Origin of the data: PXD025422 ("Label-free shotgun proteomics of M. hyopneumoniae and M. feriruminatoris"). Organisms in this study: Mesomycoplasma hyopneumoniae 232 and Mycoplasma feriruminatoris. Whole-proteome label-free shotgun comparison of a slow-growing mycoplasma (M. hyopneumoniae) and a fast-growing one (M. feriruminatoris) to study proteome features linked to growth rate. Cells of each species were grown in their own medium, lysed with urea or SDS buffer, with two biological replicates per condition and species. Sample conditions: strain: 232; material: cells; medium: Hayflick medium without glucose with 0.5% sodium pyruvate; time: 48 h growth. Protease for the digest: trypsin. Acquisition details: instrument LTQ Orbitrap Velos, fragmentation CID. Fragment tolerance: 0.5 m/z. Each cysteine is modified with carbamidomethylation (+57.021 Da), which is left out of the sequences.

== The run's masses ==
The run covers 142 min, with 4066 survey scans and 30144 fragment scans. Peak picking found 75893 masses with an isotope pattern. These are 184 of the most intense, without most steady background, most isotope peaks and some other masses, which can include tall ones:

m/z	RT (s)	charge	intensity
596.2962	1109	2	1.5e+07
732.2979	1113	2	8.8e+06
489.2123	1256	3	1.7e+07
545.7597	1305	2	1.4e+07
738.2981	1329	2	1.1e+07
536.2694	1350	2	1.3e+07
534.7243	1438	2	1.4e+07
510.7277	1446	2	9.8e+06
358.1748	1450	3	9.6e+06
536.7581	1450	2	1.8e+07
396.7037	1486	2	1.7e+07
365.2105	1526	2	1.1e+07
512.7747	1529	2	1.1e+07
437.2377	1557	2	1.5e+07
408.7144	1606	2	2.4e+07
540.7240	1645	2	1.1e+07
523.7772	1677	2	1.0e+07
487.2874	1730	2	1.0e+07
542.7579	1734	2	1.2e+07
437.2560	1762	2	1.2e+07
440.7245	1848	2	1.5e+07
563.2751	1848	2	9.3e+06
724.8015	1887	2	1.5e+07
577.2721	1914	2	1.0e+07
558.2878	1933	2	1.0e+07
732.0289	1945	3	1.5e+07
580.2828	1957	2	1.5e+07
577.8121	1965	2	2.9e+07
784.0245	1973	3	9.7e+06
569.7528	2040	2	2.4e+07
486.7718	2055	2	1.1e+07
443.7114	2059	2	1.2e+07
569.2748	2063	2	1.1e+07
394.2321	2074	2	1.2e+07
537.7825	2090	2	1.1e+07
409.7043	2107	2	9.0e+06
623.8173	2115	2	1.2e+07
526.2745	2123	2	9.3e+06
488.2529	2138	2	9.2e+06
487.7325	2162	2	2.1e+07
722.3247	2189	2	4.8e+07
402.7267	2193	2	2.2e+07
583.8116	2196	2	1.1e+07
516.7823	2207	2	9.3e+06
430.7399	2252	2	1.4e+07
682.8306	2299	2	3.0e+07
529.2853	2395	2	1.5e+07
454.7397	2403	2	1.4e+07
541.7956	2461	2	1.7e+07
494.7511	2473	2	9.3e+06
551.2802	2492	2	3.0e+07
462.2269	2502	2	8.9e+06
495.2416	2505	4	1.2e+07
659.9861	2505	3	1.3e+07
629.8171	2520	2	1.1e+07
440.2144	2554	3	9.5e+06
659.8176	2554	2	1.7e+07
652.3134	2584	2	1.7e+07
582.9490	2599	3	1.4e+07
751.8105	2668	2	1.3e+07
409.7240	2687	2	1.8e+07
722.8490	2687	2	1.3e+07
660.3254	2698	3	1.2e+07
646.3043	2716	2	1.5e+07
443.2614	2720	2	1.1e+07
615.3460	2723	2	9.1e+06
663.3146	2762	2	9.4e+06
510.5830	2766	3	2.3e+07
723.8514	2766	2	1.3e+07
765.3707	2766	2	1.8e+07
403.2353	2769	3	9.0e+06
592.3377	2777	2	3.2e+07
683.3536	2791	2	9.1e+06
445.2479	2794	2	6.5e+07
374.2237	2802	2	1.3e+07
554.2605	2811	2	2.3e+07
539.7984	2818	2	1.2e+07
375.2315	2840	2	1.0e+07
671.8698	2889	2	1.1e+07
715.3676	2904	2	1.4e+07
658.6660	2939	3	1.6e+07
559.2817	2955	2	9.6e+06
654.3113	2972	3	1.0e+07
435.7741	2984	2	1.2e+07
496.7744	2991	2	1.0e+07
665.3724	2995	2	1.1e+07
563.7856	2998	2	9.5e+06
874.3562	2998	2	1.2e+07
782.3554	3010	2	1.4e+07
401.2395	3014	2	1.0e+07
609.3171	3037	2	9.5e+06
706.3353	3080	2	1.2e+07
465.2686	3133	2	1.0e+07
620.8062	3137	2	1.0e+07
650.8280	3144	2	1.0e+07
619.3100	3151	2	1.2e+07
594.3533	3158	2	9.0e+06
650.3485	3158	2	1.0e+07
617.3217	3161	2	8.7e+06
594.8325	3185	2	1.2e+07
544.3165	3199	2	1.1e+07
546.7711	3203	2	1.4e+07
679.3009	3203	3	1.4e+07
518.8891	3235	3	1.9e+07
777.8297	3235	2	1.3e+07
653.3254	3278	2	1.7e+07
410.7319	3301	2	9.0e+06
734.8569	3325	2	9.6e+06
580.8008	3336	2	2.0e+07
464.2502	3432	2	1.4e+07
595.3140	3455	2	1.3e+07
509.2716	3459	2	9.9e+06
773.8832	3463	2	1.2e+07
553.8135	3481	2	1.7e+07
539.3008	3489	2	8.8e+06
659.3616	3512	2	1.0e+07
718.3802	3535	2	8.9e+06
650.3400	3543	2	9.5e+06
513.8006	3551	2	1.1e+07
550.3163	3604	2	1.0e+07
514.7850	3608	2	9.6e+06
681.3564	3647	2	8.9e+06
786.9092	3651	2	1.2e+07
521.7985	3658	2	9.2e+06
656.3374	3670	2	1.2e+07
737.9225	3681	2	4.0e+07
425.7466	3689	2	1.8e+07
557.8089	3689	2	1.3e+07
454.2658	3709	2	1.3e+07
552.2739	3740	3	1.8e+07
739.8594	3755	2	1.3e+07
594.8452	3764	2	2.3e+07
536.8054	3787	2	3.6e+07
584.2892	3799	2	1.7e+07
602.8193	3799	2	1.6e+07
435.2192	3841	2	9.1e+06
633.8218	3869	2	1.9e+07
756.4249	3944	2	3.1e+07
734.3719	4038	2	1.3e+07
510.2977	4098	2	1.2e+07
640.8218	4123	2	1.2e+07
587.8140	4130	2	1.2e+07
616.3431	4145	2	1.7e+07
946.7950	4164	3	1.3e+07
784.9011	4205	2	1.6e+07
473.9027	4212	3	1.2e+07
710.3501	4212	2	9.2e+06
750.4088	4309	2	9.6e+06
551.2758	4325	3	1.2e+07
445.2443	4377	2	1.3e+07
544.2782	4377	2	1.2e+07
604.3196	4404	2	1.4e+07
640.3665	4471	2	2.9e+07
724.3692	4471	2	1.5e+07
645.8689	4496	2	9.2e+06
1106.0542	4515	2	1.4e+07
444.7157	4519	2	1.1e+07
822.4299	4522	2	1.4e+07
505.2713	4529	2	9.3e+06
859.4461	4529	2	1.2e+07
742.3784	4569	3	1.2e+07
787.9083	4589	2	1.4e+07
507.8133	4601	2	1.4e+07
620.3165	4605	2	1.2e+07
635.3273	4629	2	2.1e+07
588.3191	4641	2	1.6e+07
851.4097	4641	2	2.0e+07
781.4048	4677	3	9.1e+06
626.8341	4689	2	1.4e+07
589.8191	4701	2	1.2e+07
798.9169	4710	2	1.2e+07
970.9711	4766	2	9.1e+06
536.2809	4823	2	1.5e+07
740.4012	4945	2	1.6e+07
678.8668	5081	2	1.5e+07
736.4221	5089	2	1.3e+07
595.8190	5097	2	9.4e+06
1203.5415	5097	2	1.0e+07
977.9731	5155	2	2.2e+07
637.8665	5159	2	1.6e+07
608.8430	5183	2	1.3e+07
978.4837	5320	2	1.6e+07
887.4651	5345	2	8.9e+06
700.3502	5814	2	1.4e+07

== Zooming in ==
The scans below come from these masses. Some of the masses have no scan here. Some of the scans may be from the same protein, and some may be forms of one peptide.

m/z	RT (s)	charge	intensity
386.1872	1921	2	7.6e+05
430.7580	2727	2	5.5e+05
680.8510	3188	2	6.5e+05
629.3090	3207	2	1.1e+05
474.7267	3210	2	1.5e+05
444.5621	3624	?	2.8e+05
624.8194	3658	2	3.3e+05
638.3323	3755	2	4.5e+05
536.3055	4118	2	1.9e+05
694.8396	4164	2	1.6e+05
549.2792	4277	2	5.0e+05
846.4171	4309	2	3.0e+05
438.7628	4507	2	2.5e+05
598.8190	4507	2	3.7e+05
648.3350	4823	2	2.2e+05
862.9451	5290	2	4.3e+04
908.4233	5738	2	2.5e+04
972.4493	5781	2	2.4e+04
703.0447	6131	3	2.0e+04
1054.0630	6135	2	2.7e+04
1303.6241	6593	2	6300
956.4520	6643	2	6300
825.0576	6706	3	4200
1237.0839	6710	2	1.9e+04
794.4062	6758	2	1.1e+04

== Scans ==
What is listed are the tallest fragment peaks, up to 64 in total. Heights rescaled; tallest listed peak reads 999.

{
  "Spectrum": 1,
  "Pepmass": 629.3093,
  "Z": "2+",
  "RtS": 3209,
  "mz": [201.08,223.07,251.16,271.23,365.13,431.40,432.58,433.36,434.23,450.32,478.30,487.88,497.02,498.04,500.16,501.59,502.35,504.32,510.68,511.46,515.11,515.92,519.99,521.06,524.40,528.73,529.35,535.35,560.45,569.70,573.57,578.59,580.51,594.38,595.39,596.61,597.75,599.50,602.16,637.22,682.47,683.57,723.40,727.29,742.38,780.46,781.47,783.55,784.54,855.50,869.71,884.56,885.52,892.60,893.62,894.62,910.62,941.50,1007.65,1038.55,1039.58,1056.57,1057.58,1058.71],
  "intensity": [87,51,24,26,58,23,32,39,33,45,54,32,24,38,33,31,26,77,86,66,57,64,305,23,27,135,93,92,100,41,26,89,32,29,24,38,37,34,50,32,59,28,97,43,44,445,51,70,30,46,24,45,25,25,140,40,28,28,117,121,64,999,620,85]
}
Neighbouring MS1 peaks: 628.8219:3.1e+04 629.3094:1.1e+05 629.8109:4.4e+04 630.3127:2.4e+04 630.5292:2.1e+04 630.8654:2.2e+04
Top hit: SYNLGYENVAK, near certain
From: Oligopeptide transport system permease protein (oppF, Q600F7, Mesomycoplasma hyopneumoniae)
Assignments: y2-17 (201.08); a2 (223.07); b2 (251.16); b3 (365.13); y4 (431.40); a4 (450.32); b4 (478.30); b5 (535.35); y5 (560.45); y6 (723.40); y7 (780.46); y7 isotope (781.47); y8 (893.62); y8 isotope (894.62); b8 (941.50); y9 (1007.65)

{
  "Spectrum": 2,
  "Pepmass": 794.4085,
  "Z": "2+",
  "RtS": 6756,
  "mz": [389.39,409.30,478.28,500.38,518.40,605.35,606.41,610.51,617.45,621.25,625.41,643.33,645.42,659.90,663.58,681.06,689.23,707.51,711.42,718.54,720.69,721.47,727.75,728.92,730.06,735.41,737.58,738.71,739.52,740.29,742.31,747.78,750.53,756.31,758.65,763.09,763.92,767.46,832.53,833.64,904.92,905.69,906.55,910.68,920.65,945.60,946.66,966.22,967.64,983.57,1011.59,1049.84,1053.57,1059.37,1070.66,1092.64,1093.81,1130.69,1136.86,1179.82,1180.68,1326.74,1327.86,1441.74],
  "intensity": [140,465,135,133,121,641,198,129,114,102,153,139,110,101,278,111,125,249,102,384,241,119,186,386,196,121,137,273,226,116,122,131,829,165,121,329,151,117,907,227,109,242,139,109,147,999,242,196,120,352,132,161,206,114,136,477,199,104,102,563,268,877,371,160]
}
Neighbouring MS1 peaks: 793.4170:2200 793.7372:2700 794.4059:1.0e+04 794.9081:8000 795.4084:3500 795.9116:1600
Top hit: NFFSFLNISEIEK, near certain
From: Oligopeptide transport system permease protein (oppF, Q600F7, Mesomycoplasma hyopneumoniae)
Assignments: y3 (389.39); b3 (409.30); b4-18 (478.28); y4-18 (500.38); y4 (518.40); y5 (605.35); y5 isotope (606.41); b5-18 (625.41); b5 (643.33); y6 (718.54); y12^2+ (737.58); b6 (756.31); y7 (832.53); y7 isotope (833.64); y8 (945.60); y8 isotope (946.66); b8 (983.57); b9-17 (1053.57); b9 (1070.66); y9 (1092.64); y9 isotope (1093.81); y10 (1179.82); y10 isotope (1180.68); y11 (1326.74); y11 isotope (1327.86); b12 (1441.74)

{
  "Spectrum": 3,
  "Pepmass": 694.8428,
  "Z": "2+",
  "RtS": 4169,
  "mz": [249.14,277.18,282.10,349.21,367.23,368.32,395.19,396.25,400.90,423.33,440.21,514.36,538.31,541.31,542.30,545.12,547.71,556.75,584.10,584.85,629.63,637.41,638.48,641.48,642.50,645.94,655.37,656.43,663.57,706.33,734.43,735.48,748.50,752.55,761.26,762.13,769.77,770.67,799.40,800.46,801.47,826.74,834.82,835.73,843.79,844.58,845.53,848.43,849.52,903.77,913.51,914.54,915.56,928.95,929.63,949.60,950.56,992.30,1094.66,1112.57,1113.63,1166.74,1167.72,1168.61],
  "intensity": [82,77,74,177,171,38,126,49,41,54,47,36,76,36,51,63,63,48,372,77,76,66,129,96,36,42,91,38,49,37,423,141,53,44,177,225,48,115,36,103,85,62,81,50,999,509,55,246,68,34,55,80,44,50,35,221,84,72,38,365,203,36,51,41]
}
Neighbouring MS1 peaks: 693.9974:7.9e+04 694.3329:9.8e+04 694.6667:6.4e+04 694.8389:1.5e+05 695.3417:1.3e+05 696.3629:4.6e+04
Top hit: IYYTNPVDFEK, near certain
From: Lipoprotein (mhp170, Q601N2, Mesomycoplasma hyopneumoniae)
Assignments: a2 (249.14); b2 (277.18); y3 (423.33); b3 (440.21); y4 (538.31); b4 (541.31); y10^2+ (638.48); b5 (655.37); b5 isotope (656.43); y6 (734.43); y6 isotope (735.48); b6 (752.55); y7 (848.43); y7 isotope (849.52); y8 (949.60); y8 isotope (950.56); y9-18 (1094.66); y9 (1112.57)

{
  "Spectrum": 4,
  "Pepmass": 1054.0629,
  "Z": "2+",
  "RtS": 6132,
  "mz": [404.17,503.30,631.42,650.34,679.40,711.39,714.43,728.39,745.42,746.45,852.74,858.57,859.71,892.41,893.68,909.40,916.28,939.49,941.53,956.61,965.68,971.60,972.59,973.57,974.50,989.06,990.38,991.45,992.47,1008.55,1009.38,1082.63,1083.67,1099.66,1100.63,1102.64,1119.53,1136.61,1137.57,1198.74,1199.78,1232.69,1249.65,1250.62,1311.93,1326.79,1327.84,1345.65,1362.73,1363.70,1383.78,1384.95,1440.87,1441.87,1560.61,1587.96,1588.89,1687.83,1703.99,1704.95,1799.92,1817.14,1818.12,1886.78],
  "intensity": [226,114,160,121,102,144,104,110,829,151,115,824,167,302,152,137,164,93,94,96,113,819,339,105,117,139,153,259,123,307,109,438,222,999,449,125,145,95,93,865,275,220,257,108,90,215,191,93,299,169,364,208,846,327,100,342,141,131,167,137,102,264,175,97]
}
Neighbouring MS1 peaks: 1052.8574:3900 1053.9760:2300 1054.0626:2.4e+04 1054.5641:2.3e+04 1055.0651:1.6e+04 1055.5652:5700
Top hit: LYENFGGQVQLLNQVISGK, near certain
From: Oligopeptide transport system permease protein (oppF, Q600F7, Mesomycoplasma hyopneumoniae)
Assignments: y4 (404.17); y5 (503.30); y6 (631.42); b5-17 (650.34); y7-17 (728.39); y7 (745.42); y7 isotope (746.45); y8 (858.57); y8 isotope (859.71); b8-17 (892.41); b8 (909.40); y17^2+ (916.28); y9 (971.60); y9 isotope (972.59); b9-17 (991.45); b9-17 isotope (992.47); b9 (1008.55); b9 isotope (1009.38); y10-17 (1082.63); y10-17 isotope (1083.67); y10 (1099.66); y10 isotope (1100.63); b10-17 (1119.53); b10 (1136.61); y11 (1198.74); y11 isotope (1199.78); b11-17 (1232.69); b11 (1249.65); b11 isotope (1250.62); y12 (1326.79); y12 isotope (1327.84); b12-17 (1345.65); b12 (1362.73); b12 isotope (1363.70); y13 (1383.78); y13 isotope (1384.95); y14 (1440.87); y14 isotope (1441.87); y15 (1587.96); y15 isotope (1588.89); b15 (1703.99); b15 isotope (1704.95); b16-17 (1799.92)

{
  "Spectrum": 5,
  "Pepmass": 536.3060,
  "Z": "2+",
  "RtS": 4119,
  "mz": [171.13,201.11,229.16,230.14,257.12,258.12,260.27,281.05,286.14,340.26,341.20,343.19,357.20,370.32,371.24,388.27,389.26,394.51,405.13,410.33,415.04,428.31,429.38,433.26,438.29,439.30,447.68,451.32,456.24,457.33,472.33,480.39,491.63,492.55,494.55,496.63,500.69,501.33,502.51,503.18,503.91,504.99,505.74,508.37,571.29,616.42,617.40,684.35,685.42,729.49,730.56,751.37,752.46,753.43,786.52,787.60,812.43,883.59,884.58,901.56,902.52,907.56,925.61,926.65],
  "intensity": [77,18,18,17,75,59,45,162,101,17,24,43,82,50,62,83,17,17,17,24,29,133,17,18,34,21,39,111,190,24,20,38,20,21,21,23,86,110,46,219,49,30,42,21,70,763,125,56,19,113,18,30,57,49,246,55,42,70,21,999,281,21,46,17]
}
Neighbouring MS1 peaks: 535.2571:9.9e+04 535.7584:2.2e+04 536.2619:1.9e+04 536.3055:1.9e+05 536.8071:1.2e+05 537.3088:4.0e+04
Top hit: AVDGIDIQLK, near certain
From: Oligopeptide transport system permease protein (oppF, Q600F7, Mesomycoplasma hyopneumoniae)
Assignments: b2 (171.13); y2 (260.27); b3 (286.14); b4 (343.19); y3-18 (370.32); y3-17 (371.24); y3 (388.27); y3 isotope (389.26); a5 (428.31); b5-18 (438.29); y8^2+ (451.32); b5 (456.24); b5 isotope (457.33); y9^2+ (500.69); y4 (501.33); y4 isotope (502.51); b6 (571.29); y5 (616.42); y5 isotope (617.40); b7 (684.35); b7 isotope (685.42); y6 (729.49); y6 isotope (730.56); y7 (786.52); y7 isotope (787.60); b8 (812.43); y8-18 (883.59); y8 (901.56); y8 isotope (902.52); b9-18 (907.56); b9 (925.61); b9 isotope (926.65)

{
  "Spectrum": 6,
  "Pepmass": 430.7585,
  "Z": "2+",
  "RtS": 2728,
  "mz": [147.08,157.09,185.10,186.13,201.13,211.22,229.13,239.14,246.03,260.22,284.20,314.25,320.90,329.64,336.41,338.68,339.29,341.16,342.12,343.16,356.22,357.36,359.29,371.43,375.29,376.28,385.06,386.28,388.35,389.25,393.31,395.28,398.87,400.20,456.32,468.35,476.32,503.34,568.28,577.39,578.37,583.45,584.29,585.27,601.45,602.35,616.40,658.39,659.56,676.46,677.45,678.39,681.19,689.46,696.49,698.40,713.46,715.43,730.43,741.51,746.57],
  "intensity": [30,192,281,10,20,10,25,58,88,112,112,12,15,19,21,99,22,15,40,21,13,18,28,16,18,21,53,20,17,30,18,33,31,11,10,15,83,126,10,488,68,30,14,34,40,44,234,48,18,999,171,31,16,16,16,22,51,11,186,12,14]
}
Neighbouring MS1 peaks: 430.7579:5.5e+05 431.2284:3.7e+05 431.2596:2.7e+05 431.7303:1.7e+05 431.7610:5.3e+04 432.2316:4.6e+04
Top hit: ALVTTDLK, near certain
From: Oligopeptide transport system permease protein (oppF, Q600F7, Mesomycoplasma hyopneumoniae)
Assignments: y1 (147.08); a2 (157.09); b2 (185.10); y2 (260.22); b3 (284.20); y6^2+ (338.68); y7^2+ (395.28); y4 (476.32); y5 (577.39); y5 isotope (578.37); b6-18 (583.45); b6-18 isotope (584.29); b6 (601.45); y6-18 (658.39); y6-18 isotope (659.56); y6 (676.46); y6 isotope (677.45)

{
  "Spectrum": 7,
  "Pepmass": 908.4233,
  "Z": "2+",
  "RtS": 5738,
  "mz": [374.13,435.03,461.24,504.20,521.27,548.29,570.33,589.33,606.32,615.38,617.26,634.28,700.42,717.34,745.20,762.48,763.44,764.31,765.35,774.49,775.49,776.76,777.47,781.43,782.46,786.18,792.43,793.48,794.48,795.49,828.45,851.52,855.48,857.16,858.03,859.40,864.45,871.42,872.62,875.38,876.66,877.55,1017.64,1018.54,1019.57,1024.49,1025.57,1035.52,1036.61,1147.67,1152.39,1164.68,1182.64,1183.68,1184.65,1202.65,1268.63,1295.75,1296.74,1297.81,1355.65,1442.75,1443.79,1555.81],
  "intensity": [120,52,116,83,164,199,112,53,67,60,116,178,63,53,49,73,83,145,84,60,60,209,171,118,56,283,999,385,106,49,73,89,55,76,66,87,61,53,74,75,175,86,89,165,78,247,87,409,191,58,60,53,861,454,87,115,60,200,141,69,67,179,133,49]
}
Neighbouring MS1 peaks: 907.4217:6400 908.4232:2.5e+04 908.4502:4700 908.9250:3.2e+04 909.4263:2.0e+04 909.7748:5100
Top hit: NMQM(+15.99)IFQDPFSSLNK, very likely or NM(+15.99)QMIFQDPFSSLNK, long shot
Positional isomers that this scan does not fully resolve.
From: Oligopeptide transport system permease protein (oppF, Q600F7, Mesomycoplasma hyopneumoniae)
Assignments (best match): b3 or y3 (374.13); y4 (461.24); b4-17 (504.20); b4 (521.27); y5 (548.29); a5 (606.32); b5-17 (617.26); b5 (634.28); b6-18 (763.44); b6-17 (764.31); b6-17 isotope (765.35); y7-18 (774.49); b6 (781.43); b6 isotope (782.46); y13^2+ (786.18); y7 (792.43); y7 isotope (793.48); y14^2+ (851.52); y9-17 (1018.54); y9-17 isotope (1019.57); b8 (1024.49); b8 isotope (1025.57); y9 (1035.52); y9 isotope (1036.61); y10-18 (1164.68); y10 (1182.64); y10 isotope (1183.68); b10 (1268.63); y11 (1295.75); y11 isotope (1296.74); b11 (1355.65); y12 or b12 (1442.75); b13 (1555.81)

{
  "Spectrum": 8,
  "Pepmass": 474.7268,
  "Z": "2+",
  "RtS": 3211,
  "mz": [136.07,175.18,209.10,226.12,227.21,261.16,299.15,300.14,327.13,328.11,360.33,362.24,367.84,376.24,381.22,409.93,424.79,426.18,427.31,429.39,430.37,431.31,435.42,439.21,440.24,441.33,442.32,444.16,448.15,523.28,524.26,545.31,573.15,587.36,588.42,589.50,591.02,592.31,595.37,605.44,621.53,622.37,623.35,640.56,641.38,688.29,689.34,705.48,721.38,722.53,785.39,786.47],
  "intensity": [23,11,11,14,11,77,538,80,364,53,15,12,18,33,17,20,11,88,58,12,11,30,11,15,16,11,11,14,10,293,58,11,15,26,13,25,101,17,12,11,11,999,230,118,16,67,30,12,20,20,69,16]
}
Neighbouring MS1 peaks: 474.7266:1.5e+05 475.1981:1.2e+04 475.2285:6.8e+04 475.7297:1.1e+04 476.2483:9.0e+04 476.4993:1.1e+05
Top hit: YYVFDNK, near certain
From: Lipoprotein (mhp170, Q601N2, Mesomycoplasma hyopneumoniae)
Assignments: y2 (261.16); a2 (299.15); b2 (327.13); y3 (376.24); b3 (426.18); y4 (523.28); y4 isotope (524.26); y5 (622.37); y5 isotope (623.35); b5 (688.29); b5 isotope (689.34)

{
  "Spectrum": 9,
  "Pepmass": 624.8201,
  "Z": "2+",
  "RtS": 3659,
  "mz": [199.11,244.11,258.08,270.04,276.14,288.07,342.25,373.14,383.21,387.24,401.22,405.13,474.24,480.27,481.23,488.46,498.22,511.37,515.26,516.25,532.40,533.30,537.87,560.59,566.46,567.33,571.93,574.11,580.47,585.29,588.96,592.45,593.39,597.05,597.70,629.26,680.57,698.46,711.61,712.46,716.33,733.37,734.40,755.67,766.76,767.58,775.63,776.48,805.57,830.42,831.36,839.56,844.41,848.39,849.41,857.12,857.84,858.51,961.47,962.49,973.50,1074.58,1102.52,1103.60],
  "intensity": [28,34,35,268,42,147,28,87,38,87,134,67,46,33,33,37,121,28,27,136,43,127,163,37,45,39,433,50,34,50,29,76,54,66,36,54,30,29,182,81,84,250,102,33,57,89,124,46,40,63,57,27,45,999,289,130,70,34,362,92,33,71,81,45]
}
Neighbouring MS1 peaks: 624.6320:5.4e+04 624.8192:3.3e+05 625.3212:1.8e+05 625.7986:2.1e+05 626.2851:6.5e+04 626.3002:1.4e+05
Top hit: SSLIDLSQEEK, near certain
From: Lipoprotein (mhp170, Q601N2, Mesomycoplasma hyopneumoniae)
Assignments: y2-18 (258.08); b3-18 (270.04); y2 (276.14); b3 (288.07); a4 (373.14); b4-18 (383.21); y3-18 (387.24); b4 (401.22); y3 (405.13); y8^2+ (481.23); b5-18 (498.22); y4-18 (515.26); b5 (516.25); y4 (533.30); y9^2+ (537.87); b6 (629.26); b7-18 (698.46); b7 (716.33); y6 (733.37); y6 isotope (734.40); y7-18 (830.42); b8 (844.41); y7 (848.39); y7 isotope (849.41); y8 (961.47); y8 isotope (962.49); b9 (973.50); y9 (1074.58); b10 (1102.52); b10 isotope (1103.60)

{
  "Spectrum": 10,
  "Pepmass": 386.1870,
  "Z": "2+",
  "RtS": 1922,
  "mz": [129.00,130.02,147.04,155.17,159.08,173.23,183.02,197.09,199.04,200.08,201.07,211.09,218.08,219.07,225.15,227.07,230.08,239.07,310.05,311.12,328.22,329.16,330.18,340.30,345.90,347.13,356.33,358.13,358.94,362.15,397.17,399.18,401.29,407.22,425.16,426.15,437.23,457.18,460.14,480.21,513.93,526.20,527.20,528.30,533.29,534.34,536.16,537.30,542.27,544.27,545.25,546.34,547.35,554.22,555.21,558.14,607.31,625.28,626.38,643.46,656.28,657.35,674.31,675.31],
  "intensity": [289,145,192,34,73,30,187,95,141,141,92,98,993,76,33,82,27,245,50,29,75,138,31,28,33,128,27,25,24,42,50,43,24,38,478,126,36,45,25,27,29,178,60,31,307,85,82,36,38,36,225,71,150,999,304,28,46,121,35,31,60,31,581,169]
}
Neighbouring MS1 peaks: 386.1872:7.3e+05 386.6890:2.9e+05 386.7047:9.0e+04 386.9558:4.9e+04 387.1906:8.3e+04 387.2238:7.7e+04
Top hit: unassigned

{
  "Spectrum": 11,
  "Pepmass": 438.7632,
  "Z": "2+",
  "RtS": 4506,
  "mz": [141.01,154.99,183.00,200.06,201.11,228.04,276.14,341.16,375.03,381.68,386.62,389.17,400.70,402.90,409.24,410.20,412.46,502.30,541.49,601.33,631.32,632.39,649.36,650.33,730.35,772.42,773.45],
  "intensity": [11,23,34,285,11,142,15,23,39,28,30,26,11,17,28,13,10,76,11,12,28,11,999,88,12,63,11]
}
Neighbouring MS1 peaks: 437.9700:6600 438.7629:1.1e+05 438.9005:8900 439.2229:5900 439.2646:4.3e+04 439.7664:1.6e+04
Top hit: NIFLLEK, near certain
From: Oligopeptide transport system permease protein (oppF, Q600F7, Mesomycoplasma hyopneumoniae)
Assignments: a2 (200.06); b2 (228.04); y2 (276.14); b3 (375.03); y6^2+ (381.68); y3 (389.17); y4 (502.30); b5 (601.33); y5-18 (631.32); y5 (649.36); y5 isotope (650.33); b6 (730.35)

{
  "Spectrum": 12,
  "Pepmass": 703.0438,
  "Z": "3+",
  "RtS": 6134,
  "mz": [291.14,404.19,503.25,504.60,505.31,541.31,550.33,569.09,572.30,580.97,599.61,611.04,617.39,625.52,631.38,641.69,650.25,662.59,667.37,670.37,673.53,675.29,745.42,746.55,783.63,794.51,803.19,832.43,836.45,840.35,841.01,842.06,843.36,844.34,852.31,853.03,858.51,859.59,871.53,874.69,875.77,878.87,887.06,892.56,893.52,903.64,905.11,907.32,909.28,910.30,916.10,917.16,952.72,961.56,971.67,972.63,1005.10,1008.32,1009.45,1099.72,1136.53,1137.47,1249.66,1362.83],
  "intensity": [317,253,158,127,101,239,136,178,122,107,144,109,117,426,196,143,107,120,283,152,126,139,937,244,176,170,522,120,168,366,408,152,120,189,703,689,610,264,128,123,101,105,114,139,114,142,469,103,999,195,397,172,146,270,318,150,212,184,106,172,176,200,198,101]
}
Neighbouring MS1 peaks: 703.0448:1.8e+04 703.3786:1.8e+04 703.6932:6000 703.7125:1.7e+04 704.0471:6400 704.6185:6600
Same neutral mass as scan 4, at another charge and at about the same time. The peaks in common include that scan's b12, y4, y6, y7, y8, y9, y10 and y17^2+.
Top hit: LYENFGGQVQLLNQVISGK, near certain
From: Oligopeptide transport system permease protein (oppF, Q600F7, Mesomycoplasma hyopneumoniae)
Assignments: y3 (291.14); y4 (404.19); y5 or b4-17 (503.25); y10^2+ (550.33); b10^2+ (569.09); b11^2+ (625.52); y6 (631.38); b5-17 (650.25); b5 (667.37); y7 (745.42); y7 isotope (746.55); y15^2+ (794.51); b14^2+ (803.19); b15^2+ (852.31); y8 (858.51); y8 isotope (859.59); b16^2+ or b8 (909.28); y17^2+ (916.10); b17^2+ (952.72); y9 (971.67); y9 isotope (972.63); y10 (1099.72); b10 (1136.53); b11 (1249.66); b12 (1362.83)

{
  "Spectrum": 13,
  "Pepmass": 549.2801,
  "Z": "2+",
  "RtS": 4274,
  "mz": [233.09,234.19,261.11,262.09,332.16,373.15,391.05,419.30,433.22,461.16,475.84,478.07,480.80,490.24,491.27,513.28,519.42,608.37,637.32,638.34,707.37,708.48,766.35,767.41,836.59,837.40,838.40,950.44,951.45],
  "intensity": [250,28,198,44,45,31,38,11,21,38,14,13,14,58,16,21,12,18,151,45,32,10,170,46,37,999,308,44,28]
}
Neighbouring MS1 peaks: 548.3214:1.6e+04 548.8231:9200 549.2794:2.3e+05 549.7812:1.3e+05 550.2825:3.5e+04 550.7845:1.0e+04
Top hit: FINFWQSR, very likely
From: Oligopeptide transport system permease protein (oppF, Q600F7, Mesomycoplasma hyopneumoniae)
Assignments: a2 (233.09); b2 (261.11); y2 (262.09); y3-17 (373.15); y6 (837.40); y6 isotope (838.40); y7 (950.44); y7 isotope (951.45)

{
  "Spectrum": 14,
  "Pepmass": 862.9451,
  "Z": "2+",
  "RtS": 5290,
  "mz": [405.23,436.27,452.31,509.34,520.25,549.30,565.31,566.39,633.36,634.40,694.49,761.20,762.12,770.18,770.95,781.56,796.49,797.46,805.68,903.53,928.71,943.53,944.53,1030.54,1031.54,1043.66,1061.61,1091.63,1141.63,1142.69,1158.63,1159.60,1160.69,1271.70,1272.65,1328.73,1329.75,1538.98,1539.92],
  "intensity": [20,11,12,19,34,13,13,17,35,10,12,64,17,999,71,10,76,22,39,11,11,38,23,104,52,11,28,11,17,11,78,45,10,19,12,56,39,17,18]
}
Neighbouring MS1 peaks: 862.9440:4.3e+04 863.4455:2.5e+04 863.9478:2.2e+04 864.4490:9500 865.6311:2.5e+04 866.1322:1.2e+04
Top hit: not identified

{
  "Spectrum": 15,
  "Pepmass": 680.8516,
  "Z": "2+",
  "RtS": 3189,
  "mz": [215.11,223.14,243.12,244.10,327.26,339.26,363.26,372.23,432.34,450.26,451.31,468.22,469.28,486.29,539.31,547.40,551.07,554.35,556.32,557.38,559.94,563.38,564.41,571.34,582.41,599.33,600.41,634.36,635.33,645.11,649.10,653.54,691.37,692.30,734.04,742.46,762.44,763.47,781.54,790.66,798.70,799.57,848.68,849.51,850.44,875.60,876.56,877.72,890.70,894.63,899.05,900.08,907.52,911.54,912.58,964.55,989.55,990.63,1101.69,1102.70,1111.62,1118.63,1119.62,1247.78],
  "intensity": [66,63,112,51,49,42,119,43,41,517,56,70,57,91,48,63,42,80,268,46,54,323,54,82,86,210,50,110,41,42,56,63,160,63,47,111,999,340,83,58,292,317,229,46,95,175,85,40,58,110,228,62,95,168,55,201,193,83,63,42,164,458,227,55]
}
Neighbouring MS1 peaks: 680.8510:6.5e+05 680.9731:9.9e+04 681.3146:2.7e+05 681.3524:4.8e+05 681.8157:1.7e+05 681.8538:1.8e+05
Top hit: IEENLAQISTDK, near certain
From: Oligopeptide transport system permease protein (oppF, Q600F7, Mesomycoplasma hyopneumoniae)
Assignments: a2 (215.11); b2 (243.12); y3 (363.26); b3 (372.23); y4-18 (432.34); y4 (450.26); y4 isotope (451.31); b4-18 (468.22); b4 (486.29); y10^2+ (559.94); y5 (563.38); y5 isotope (564.41); a5 (571.34); b5-17 (582.41); b5 (599.33); b5 isotope (600.41); y6 (691.37); y6 isotope (692.30); y7 (762.44); y7 isotope (763.47); y8 (875.60); y8 isotope (876.56); b8 (911.54); b8 isotope (912.58); y9 (989.55); y9 isotope (990.63); y10 (1118.63); y10 isotope (1119.62); y11 (1247.78)

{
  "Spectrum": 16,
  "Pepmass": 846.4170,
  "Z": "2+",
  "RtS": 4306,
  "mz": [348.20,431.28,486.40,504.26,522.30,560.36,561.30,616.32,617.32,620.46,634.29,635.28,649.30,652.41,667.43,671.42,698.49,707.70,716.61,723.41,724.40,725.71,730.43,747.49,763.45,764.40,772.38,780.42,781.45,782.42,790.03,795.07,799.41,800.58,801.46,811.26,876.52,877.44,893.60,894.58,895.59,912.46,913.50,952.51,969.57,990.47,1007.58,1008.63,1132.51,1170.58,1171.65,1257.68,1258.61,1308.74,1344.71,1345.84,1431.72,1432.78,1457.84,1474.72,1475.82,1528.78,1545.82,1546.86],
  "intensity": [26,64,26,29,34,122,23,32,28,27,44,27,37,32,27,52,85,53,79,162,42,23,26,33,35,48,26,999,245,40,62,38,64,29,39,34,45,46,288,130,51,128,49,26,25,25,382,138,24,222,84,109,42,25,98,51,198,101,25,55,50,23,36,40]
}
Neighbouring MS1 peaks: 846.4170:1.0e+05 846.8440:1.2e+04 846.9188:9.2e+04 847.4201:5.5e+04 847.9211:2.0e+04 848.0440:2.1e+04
Against scan 1, this peptide measures about 434.22 Da heavier. Shared peaks include scan 1's y4, y5, y6, y7, y8 and y9. Moved by the same mass: scan 1's b3 to 799.41 (b7 here), b4 to 912.46 (b8 here), b5 to 969.57 (b9 here).
Top hit: LFSSSYNLGYENVAK, near certain
From: Oligopeptide transport system permease protein (oppF, Q600F7, Mesomycoplasma hyopneumoniae)
Assignments: b3 (348.20); y4 (431.28); b5 (522.30); y5 (560.36); y5 isotope (561.30); b6-18 (667.43); y6 (723.41); y6 isotope (724.40); y7-17 (763.45); y7 (780.42); y7 isotope (781.45); y14^2+ (790.03); b7 (799.41); b7 isotope (800.58); y8-17 (876.52); y8 (893.60); y8 isotope (894.58); b8 (912.46); b8 isotope (913.50); b9-17 (952.51); b9 (969.57); y9-17 (990.47); y9 (1007.58); y9 isotope (1008.63); b10 (1132.51); y10 (1170.58); y10 isotope (1171.65); y11 (1257.68); y11 isotope (1258.61); y12 (1344.71); y12 isotope (1345.84); y13 (1431.72); y13 isotope (1432.78); b13-17 (1457.84); b13 (1474.72); b13 isotope (1475.82); b14-17 (1528.78); b14 (1545.82); b14 isotope (1546.86)

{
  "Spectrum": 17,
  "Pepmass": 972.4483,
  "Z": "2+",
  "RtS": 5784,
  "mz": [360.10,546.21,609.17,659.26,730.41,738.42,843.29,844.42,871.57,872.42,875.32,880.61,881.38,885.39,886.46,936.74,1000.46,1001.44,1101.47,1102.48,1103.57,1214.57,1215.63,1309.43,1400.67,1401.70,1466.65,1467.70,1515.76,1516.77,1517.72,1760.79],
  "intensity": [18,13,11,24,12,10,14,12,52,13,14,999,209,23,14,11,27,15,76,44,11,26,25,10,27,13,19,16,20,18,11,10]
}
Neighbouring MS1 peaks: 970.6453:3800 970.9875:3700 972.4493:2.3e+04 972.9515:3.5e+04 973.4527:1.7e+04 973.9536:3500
Top hit: AIPFDGEITDFEAEDFK, near certain
From: Lipoprotein (mhp170, Q601N2, Mesomycoplasma hyopneumoniae)
Assignments: y6 (738.42); y15-18^2+ (871.57); y15^2+ (880.61); y7 (885.39); y7 isotope (886.46); y8 (1000.46); y8 isotope (1001.44); y9 (1101.47); y9 isotope (1102.48); y10 (1214.57); y12 (1400.67); y12 isotope (1401.70); y13 (1515.76); y13 isotope (1516.77)

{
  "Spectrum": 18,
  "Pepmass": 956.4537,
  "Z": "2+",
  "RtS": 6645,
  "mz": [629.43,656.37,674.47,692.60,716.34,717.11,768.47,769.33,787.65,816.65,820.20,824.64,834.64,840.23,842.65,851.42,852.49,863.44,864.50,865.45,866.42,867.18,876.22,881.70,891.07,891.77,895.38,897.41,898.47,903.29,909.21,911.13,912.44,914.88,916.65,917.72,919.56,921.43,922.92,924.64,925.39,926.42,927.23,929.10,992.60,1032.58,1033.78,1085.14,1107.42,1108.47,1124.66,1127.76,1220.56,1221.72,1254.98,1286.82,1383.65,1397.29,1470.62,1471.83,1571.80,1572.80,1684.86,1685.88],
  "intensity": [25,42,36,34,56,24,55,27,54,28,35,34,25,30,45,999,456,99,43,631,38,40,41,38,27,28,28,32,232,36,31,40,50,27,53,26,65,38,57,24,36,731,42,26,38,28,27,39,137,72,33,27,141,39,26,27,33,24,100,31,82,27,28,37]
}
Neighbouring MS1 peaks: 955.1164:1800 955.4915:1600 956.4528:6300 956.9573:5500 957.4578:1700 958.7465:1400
Top hit: NLLTSYIDEFNYEYK, very likely
From: Oligopeptide transport system permease protein (oppF, Q600F7, Mesomycoplasma hyopneumoniae)
Assignments: b6-18 (674.47); y5 (716.34); y6 (863.44); y6 isotope (864.50); b9-17 (1032.58); y8 (1107.42); y8 isotope (1108.47); y9 (1220.56); y9 isotope (1221.72); y10 (1383.65); y11 (1470.62); y12 (1571.80); y12 isotope (1572.80); y13 (1684.86); y13 isotope (1685.88)

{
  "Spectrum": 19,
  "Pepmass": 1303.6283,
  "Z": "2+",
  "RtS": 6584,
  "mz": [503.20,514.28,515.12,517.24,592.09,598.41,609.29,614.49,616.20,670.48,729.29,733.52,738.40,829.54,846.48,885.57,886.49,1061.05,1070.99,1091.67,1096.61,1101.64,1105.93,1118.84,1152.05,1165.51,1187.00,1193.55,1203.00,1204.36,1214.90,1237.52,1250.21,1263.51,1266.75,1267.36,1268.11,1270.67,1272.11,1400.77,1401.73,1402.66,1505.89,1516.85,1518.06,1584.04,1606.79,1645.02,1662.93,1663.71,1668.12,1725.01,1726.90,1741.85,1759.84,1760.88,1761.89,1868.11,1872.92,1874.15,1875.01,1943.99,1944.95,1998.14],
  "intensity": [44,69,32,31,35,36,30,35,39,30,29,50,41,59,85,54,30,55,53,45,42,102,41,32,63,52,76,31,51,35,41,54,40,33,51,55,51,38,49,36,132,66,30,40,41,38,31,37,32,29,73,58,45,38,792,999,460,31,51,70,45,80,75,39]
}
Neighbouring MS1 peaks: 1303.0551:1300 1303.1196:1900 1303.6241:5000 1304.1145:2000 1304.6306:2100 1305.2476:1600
Top hit: LVSQSFAIPFDGEITDFEAEDFK selected as M+1, near certain
From: Lipoprotein (mhp170, Q601N2, Mesomycoplasma hyopneumoniae)
Assignments: y5 (609.29); b7 (733.52); y6 (738.40); b8-17 (829.54); b8 (846.48); y7 (885.57); y7 isotope (886.49); y9 (1101.64); y12 (1400.77); y14 (1662.93); y15-18 (1741.85); y15 (1759.84); y15 isotope (1760.88); b17 (1868.11); y16 (1872.92); y17 (1943.99); y17 isotope (1944.95)

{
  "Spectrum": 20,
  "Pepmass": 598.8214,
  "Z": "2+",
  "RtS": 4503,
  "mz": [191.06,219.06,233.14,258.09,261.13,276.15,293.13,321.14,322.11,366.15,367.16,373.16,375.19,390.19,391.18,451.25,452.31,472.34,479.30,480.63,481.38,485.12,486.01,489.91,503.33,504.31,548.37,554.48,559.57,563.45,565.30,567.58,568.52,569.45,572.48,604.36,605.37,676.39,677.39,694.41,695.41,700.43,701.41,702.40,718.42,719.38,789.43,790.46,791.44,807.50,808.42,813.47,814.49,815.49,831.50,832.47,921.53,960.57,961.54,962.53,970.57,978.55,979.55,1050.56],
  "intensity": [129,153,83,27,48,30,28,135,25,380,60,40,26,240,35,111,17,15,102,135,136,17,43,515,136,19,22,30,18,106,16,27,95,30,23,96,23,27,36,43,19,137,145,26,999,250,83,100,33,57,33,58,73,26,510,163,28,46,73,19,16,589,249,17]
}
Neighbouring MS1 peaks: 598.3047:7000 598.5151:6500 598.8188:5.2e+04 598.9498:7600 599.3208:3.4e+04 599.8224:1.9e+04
Top hit: AFFINTLNEK, near certain
From: Oligopeptide transport system permease protein (oppF, Q600F7, Mesomycoplasma hyopneumoniae)
Assignments: a2 (191.06); b2 (219.06); y2-18 (258.09); y2 (276.15); b3 (366.15); b3 isotope (367.16); y3-17 (373.16); y3 (390.19); y3 isotope (391.18); a4 (451.25); b4 (479.30); y8^2+ (489.91); y4 (503.33); y4 isotope (504.31); y9^2+ (563.45); y5 (604.36); y5 isotope (605.37); b6-18 (676.39); b6-17 (677.39); b6 (694.41); b6 isotope (695.41); y6-18 (700.43); y6-17 (701.41); y6-17 isotope (702.40); y6 (718.42); y6 isotope (719.38); b7-18 (789.43); b7-17 (790.46); b7-17 isotope (791.44); b7 (807.50); b7 isotope (808.42); y7-18 (813.47); y7-17 (814.49); y7-17 isotope (815.49); y7 (831.50); y7 isotope (832.47); b8 (921.53); y8-18 (960.57); y8-17 (961.54); y8-17 isotope (962.53); y8 (978.55); y8 isotope (979.55); b9 (1050.56)

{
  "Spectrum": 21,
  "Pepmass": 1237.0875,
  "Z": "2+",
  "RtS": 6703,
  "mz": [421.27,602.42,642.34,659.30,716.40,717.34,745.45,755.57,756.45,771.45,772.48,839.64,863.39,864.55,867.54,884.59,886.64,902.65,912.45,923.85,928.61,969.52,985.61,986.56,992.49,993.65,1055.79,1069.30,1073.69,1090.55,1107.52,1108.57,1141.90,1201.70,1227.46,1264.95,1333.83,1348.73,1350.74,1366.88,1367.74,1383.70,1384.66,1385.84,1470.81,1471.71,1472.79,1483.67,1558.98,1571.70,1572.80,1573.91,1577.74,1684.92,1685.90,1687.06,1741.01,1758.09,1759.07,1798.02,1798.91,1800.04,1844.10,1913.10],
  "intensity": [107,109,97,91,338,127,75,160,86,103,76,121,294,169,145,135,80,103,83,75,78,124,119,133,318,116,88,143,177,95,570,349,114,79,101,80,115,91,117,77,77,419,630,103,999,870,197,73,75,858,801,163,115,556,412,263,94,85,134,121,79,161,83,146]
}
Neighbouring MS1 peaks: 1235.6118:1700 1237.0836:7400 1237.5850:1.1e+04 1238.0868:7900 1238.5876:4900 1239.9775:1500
Relative to scan 18, the neutral mass is about 561.27 Da heavier. The peaks in common include that scan's y5, y6, y8, y10, y11, y12 and y13.
Top hit: FTAQNNLLTSYIDEFNYEYK, near certain
From: Oligopeptide transport system permease protein (oppF, Q600F7, Mesomycoplasma hyopneumoniae)
Assignments: y3-18 (421.27); y4 (602.42); b6-17 (659.30); y5 (716.40); y5 isotope (717.34); b7-18 (771.45); y6 (863.39); y6 isotope (864.55); b8-18 (884.59); b8 (902.65); b9-18 (985.61); b9-17 (986.56); y7 (992.49); y7 isotope (993.65); b10 (1090.55); y8 (1107.52); y8 isotope (1108.57); b12-18 (1348.73); b12 (1366.88); b12 isotope (1367.74); y10 (1383.70); y11 (1470.81); y11 isotope (1471.71); y12 (1571.70); y12 isotope (1572.80); y13 (1684.92); y13 isotope (1685.90); y14 (1798.02); y14 isotope (1798.91)

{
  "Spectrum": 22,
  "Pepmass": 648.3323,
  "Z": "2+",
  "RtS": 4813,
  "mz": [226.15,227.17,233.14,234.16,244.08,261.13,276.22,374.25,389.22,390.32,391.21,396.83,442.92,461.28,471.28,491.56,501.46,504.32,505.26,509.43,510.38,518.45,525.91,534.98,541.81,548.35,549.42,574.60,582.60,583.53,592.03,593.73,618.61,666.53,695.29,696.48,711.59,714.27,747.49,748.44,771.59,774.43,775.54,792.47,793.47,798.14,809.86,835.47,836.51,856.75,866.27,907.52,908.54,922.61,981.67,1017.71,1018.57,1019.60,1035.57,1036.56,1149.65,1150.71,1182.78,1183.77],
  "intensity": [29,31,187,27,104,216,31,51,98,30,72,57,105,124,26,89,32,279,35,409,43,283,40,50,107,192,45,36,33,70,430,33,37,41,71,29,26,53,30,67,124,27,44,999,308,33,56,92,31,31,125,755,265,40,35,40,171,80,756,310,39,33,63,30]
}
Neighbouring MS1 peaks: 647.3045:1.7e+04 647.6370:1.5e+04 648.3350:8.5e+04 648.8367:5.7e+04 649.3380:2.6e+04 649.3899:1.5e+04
Against scan 7, the neutral mass is about 520.18 Da lighter. The peaks in common include that scan's y4, y5, y7 and y9. Moved by the same mass: that scan's b8 to 504.32 (b4 here), b10 to 748.44 (b6 here), b11 to 835.47 (b7 here).
Top hit: IFQDPFSSLNK, near certain
From: Oligopeptide transport system permease protein (oppF, Q600F7, Mesomycoplasma hyopneumoniae)
Assignments: a2 (233.14); y2-17 or b2-17 (244.08); y2 or b2 (261.13); y3 (374.25); b3 (389.22); b3 isotope (390.32); y7^2+ (396.83); y4 (461.28); b4 (504.32); b4 isotope (505.26); y9-18^2+ (509.43); y9^2+ (518.45); y5 (548.35); y5 isotope (549.42); y10^2+ (592.03); b6 (748.44); y7-18 (774.43); y7 (792.47); y7 isotope (793.47); b7 (835.47); b7 isotope (836.51); y8 (907.52); y8 isotope (908.54); b8 (922.61); b9-17 or y9-17 (1018.57); y9 (1035.57); y9 isotope (1036.56); b10 (1149.65); b10 isotope (1150.71)

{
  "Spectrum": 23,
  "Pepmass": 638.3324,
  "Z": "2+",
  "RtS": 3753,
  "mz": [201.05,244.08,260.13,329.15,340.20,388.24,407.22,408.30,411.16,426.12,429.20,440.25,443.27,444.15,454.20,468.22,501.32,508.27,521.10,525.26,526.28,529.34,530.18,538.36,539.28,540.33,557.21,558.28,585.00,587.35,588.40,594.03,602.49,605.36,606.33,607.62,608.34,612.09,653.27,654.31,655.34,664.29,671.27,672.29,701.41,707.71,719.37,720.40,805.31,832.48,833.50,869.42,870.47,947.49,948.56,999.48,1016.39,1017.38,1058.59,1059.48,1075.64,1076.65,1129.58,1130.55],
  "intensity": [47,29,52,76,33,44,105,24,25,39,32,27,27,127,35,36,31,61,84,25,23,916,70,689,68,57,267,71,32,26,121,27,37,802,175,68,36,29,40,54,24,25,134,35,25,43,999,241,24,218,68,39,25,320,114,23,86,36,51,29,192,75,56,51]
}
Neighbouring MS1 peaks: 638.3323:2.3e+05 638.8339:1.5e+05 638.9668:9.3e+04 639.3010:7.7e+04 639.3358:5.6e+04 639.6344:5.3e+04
Top hit: AEQDINPTFLK, near certain
From: Lipoprotein (mhp170, Q601N2, Mesomycoplasma hyopneumoniae)
Assignments: b2 (201.05); y2 (260.13); b3 (329.15); y3 (407.22); y3 isotope (408.30); b4-18 (426.12); b4 (444.15); y4 (508.27); y9-18^2+ (529.34); y9^2+ (538.36); b5 (557.21); b5 isotope (558.28); y5-18 (587.35); y5-17 (588.40); y5 (605.36); y5 isotope (606.33); b6-18 (653.27); b6-17 (654.31); b6-17 isotope (655.34); b6 (671.27); b6 isotope (672.29); y6-18 (701.41); y6 (719.37); y6 isotope (720.40); y7 (832.48); y7 isotope (833.50); b8 (869.42); b8 isotope (870.47); y8 (947.49); y8 isotope (948.56); b9-17 (999.48); b9 (1016.39); b9 isotope (1017.38); y9-17 (1058.59); y9-17 isotope (1059.48); y9 (1075.64); y9 isotope (1076.65); b10 (1129.58)

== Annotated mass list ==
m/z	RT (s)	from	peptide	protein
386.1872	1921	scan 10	not assigned	-
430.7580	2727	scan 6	ALVTTDLK	oppF
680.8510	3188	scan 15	IEENLAQISTDK	oppF
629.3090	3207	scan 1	SYNLGYENVAK	oppF
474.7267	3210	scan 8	YYVFDNK	mhp170
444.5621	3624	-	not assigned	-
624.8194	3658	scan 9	SSLIDLSQEEK	mhp170
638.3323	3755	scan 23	AEQDINPTFLK	mhp170
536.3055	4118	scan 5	AVDGIDIQLK	oppF
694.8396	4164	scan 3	IYYTNPVDFEK	mhp170
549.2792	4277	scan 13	FINFWQSR	oppF
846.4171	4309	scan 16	LFSSSYNLGYENVAK	oppF
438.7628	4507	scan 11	NIFLLEK	oppF
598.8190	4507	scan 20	AFFINTLNEK	oppF
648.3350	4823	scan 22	IFQDPFSSLNK	oppF
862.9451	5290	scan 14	not assigned	-
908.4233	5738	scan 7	NMQM(+15.99)IFQDPFSSLNK (site uncertain)	oppF
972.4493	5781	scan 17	AIPFDGEITDFEAEDFK	mhp170
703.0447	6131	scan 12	LYENFGGQVQLLNQVISGK	oppF
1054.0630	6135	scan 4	LYENFGGQVQLLNQVISGK	oppF
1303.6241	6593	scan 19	LVSQSFAIPFDGEITDFEAEDFK selected as M+1	mhp170
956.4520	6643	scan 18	NLLTSYIDEFNYEYK	oppF
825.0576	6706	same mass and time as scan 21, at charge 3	FTAQNNLLTSYIDEFNYEYK	oppF
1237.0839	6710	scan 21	FTAQNNLLTSYIDEFNYEYK	oppF
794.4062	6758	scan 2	NFFSFLNISEIEK	oppF

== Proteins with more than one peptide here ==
- Scans 1, 2, 4, 5, 6, 7, 11, 12, 13, 15, 16, 18, 20, 21 and 22: 14 peptides of Oligopeptide transport system permease protein (oppF, Q600F7, Mesomycoplasma hyopneumoniae). These scans cover residues 23-32, 57-75, 88-102, 164-171, 175-186, 209-223, 266-275, 290-309, 315-322 and 345-364 of its 774 residues.
- Scans 3, 8, 9, 17, 19 and 23: 6 peptides of Lipoprotein (mhp170, Q601N2, Mesomycoplasma hyopneumoniae). These scans cover residues 82-92, 103-109, 121-131, 205-215 and 319-341 of its 350 residues.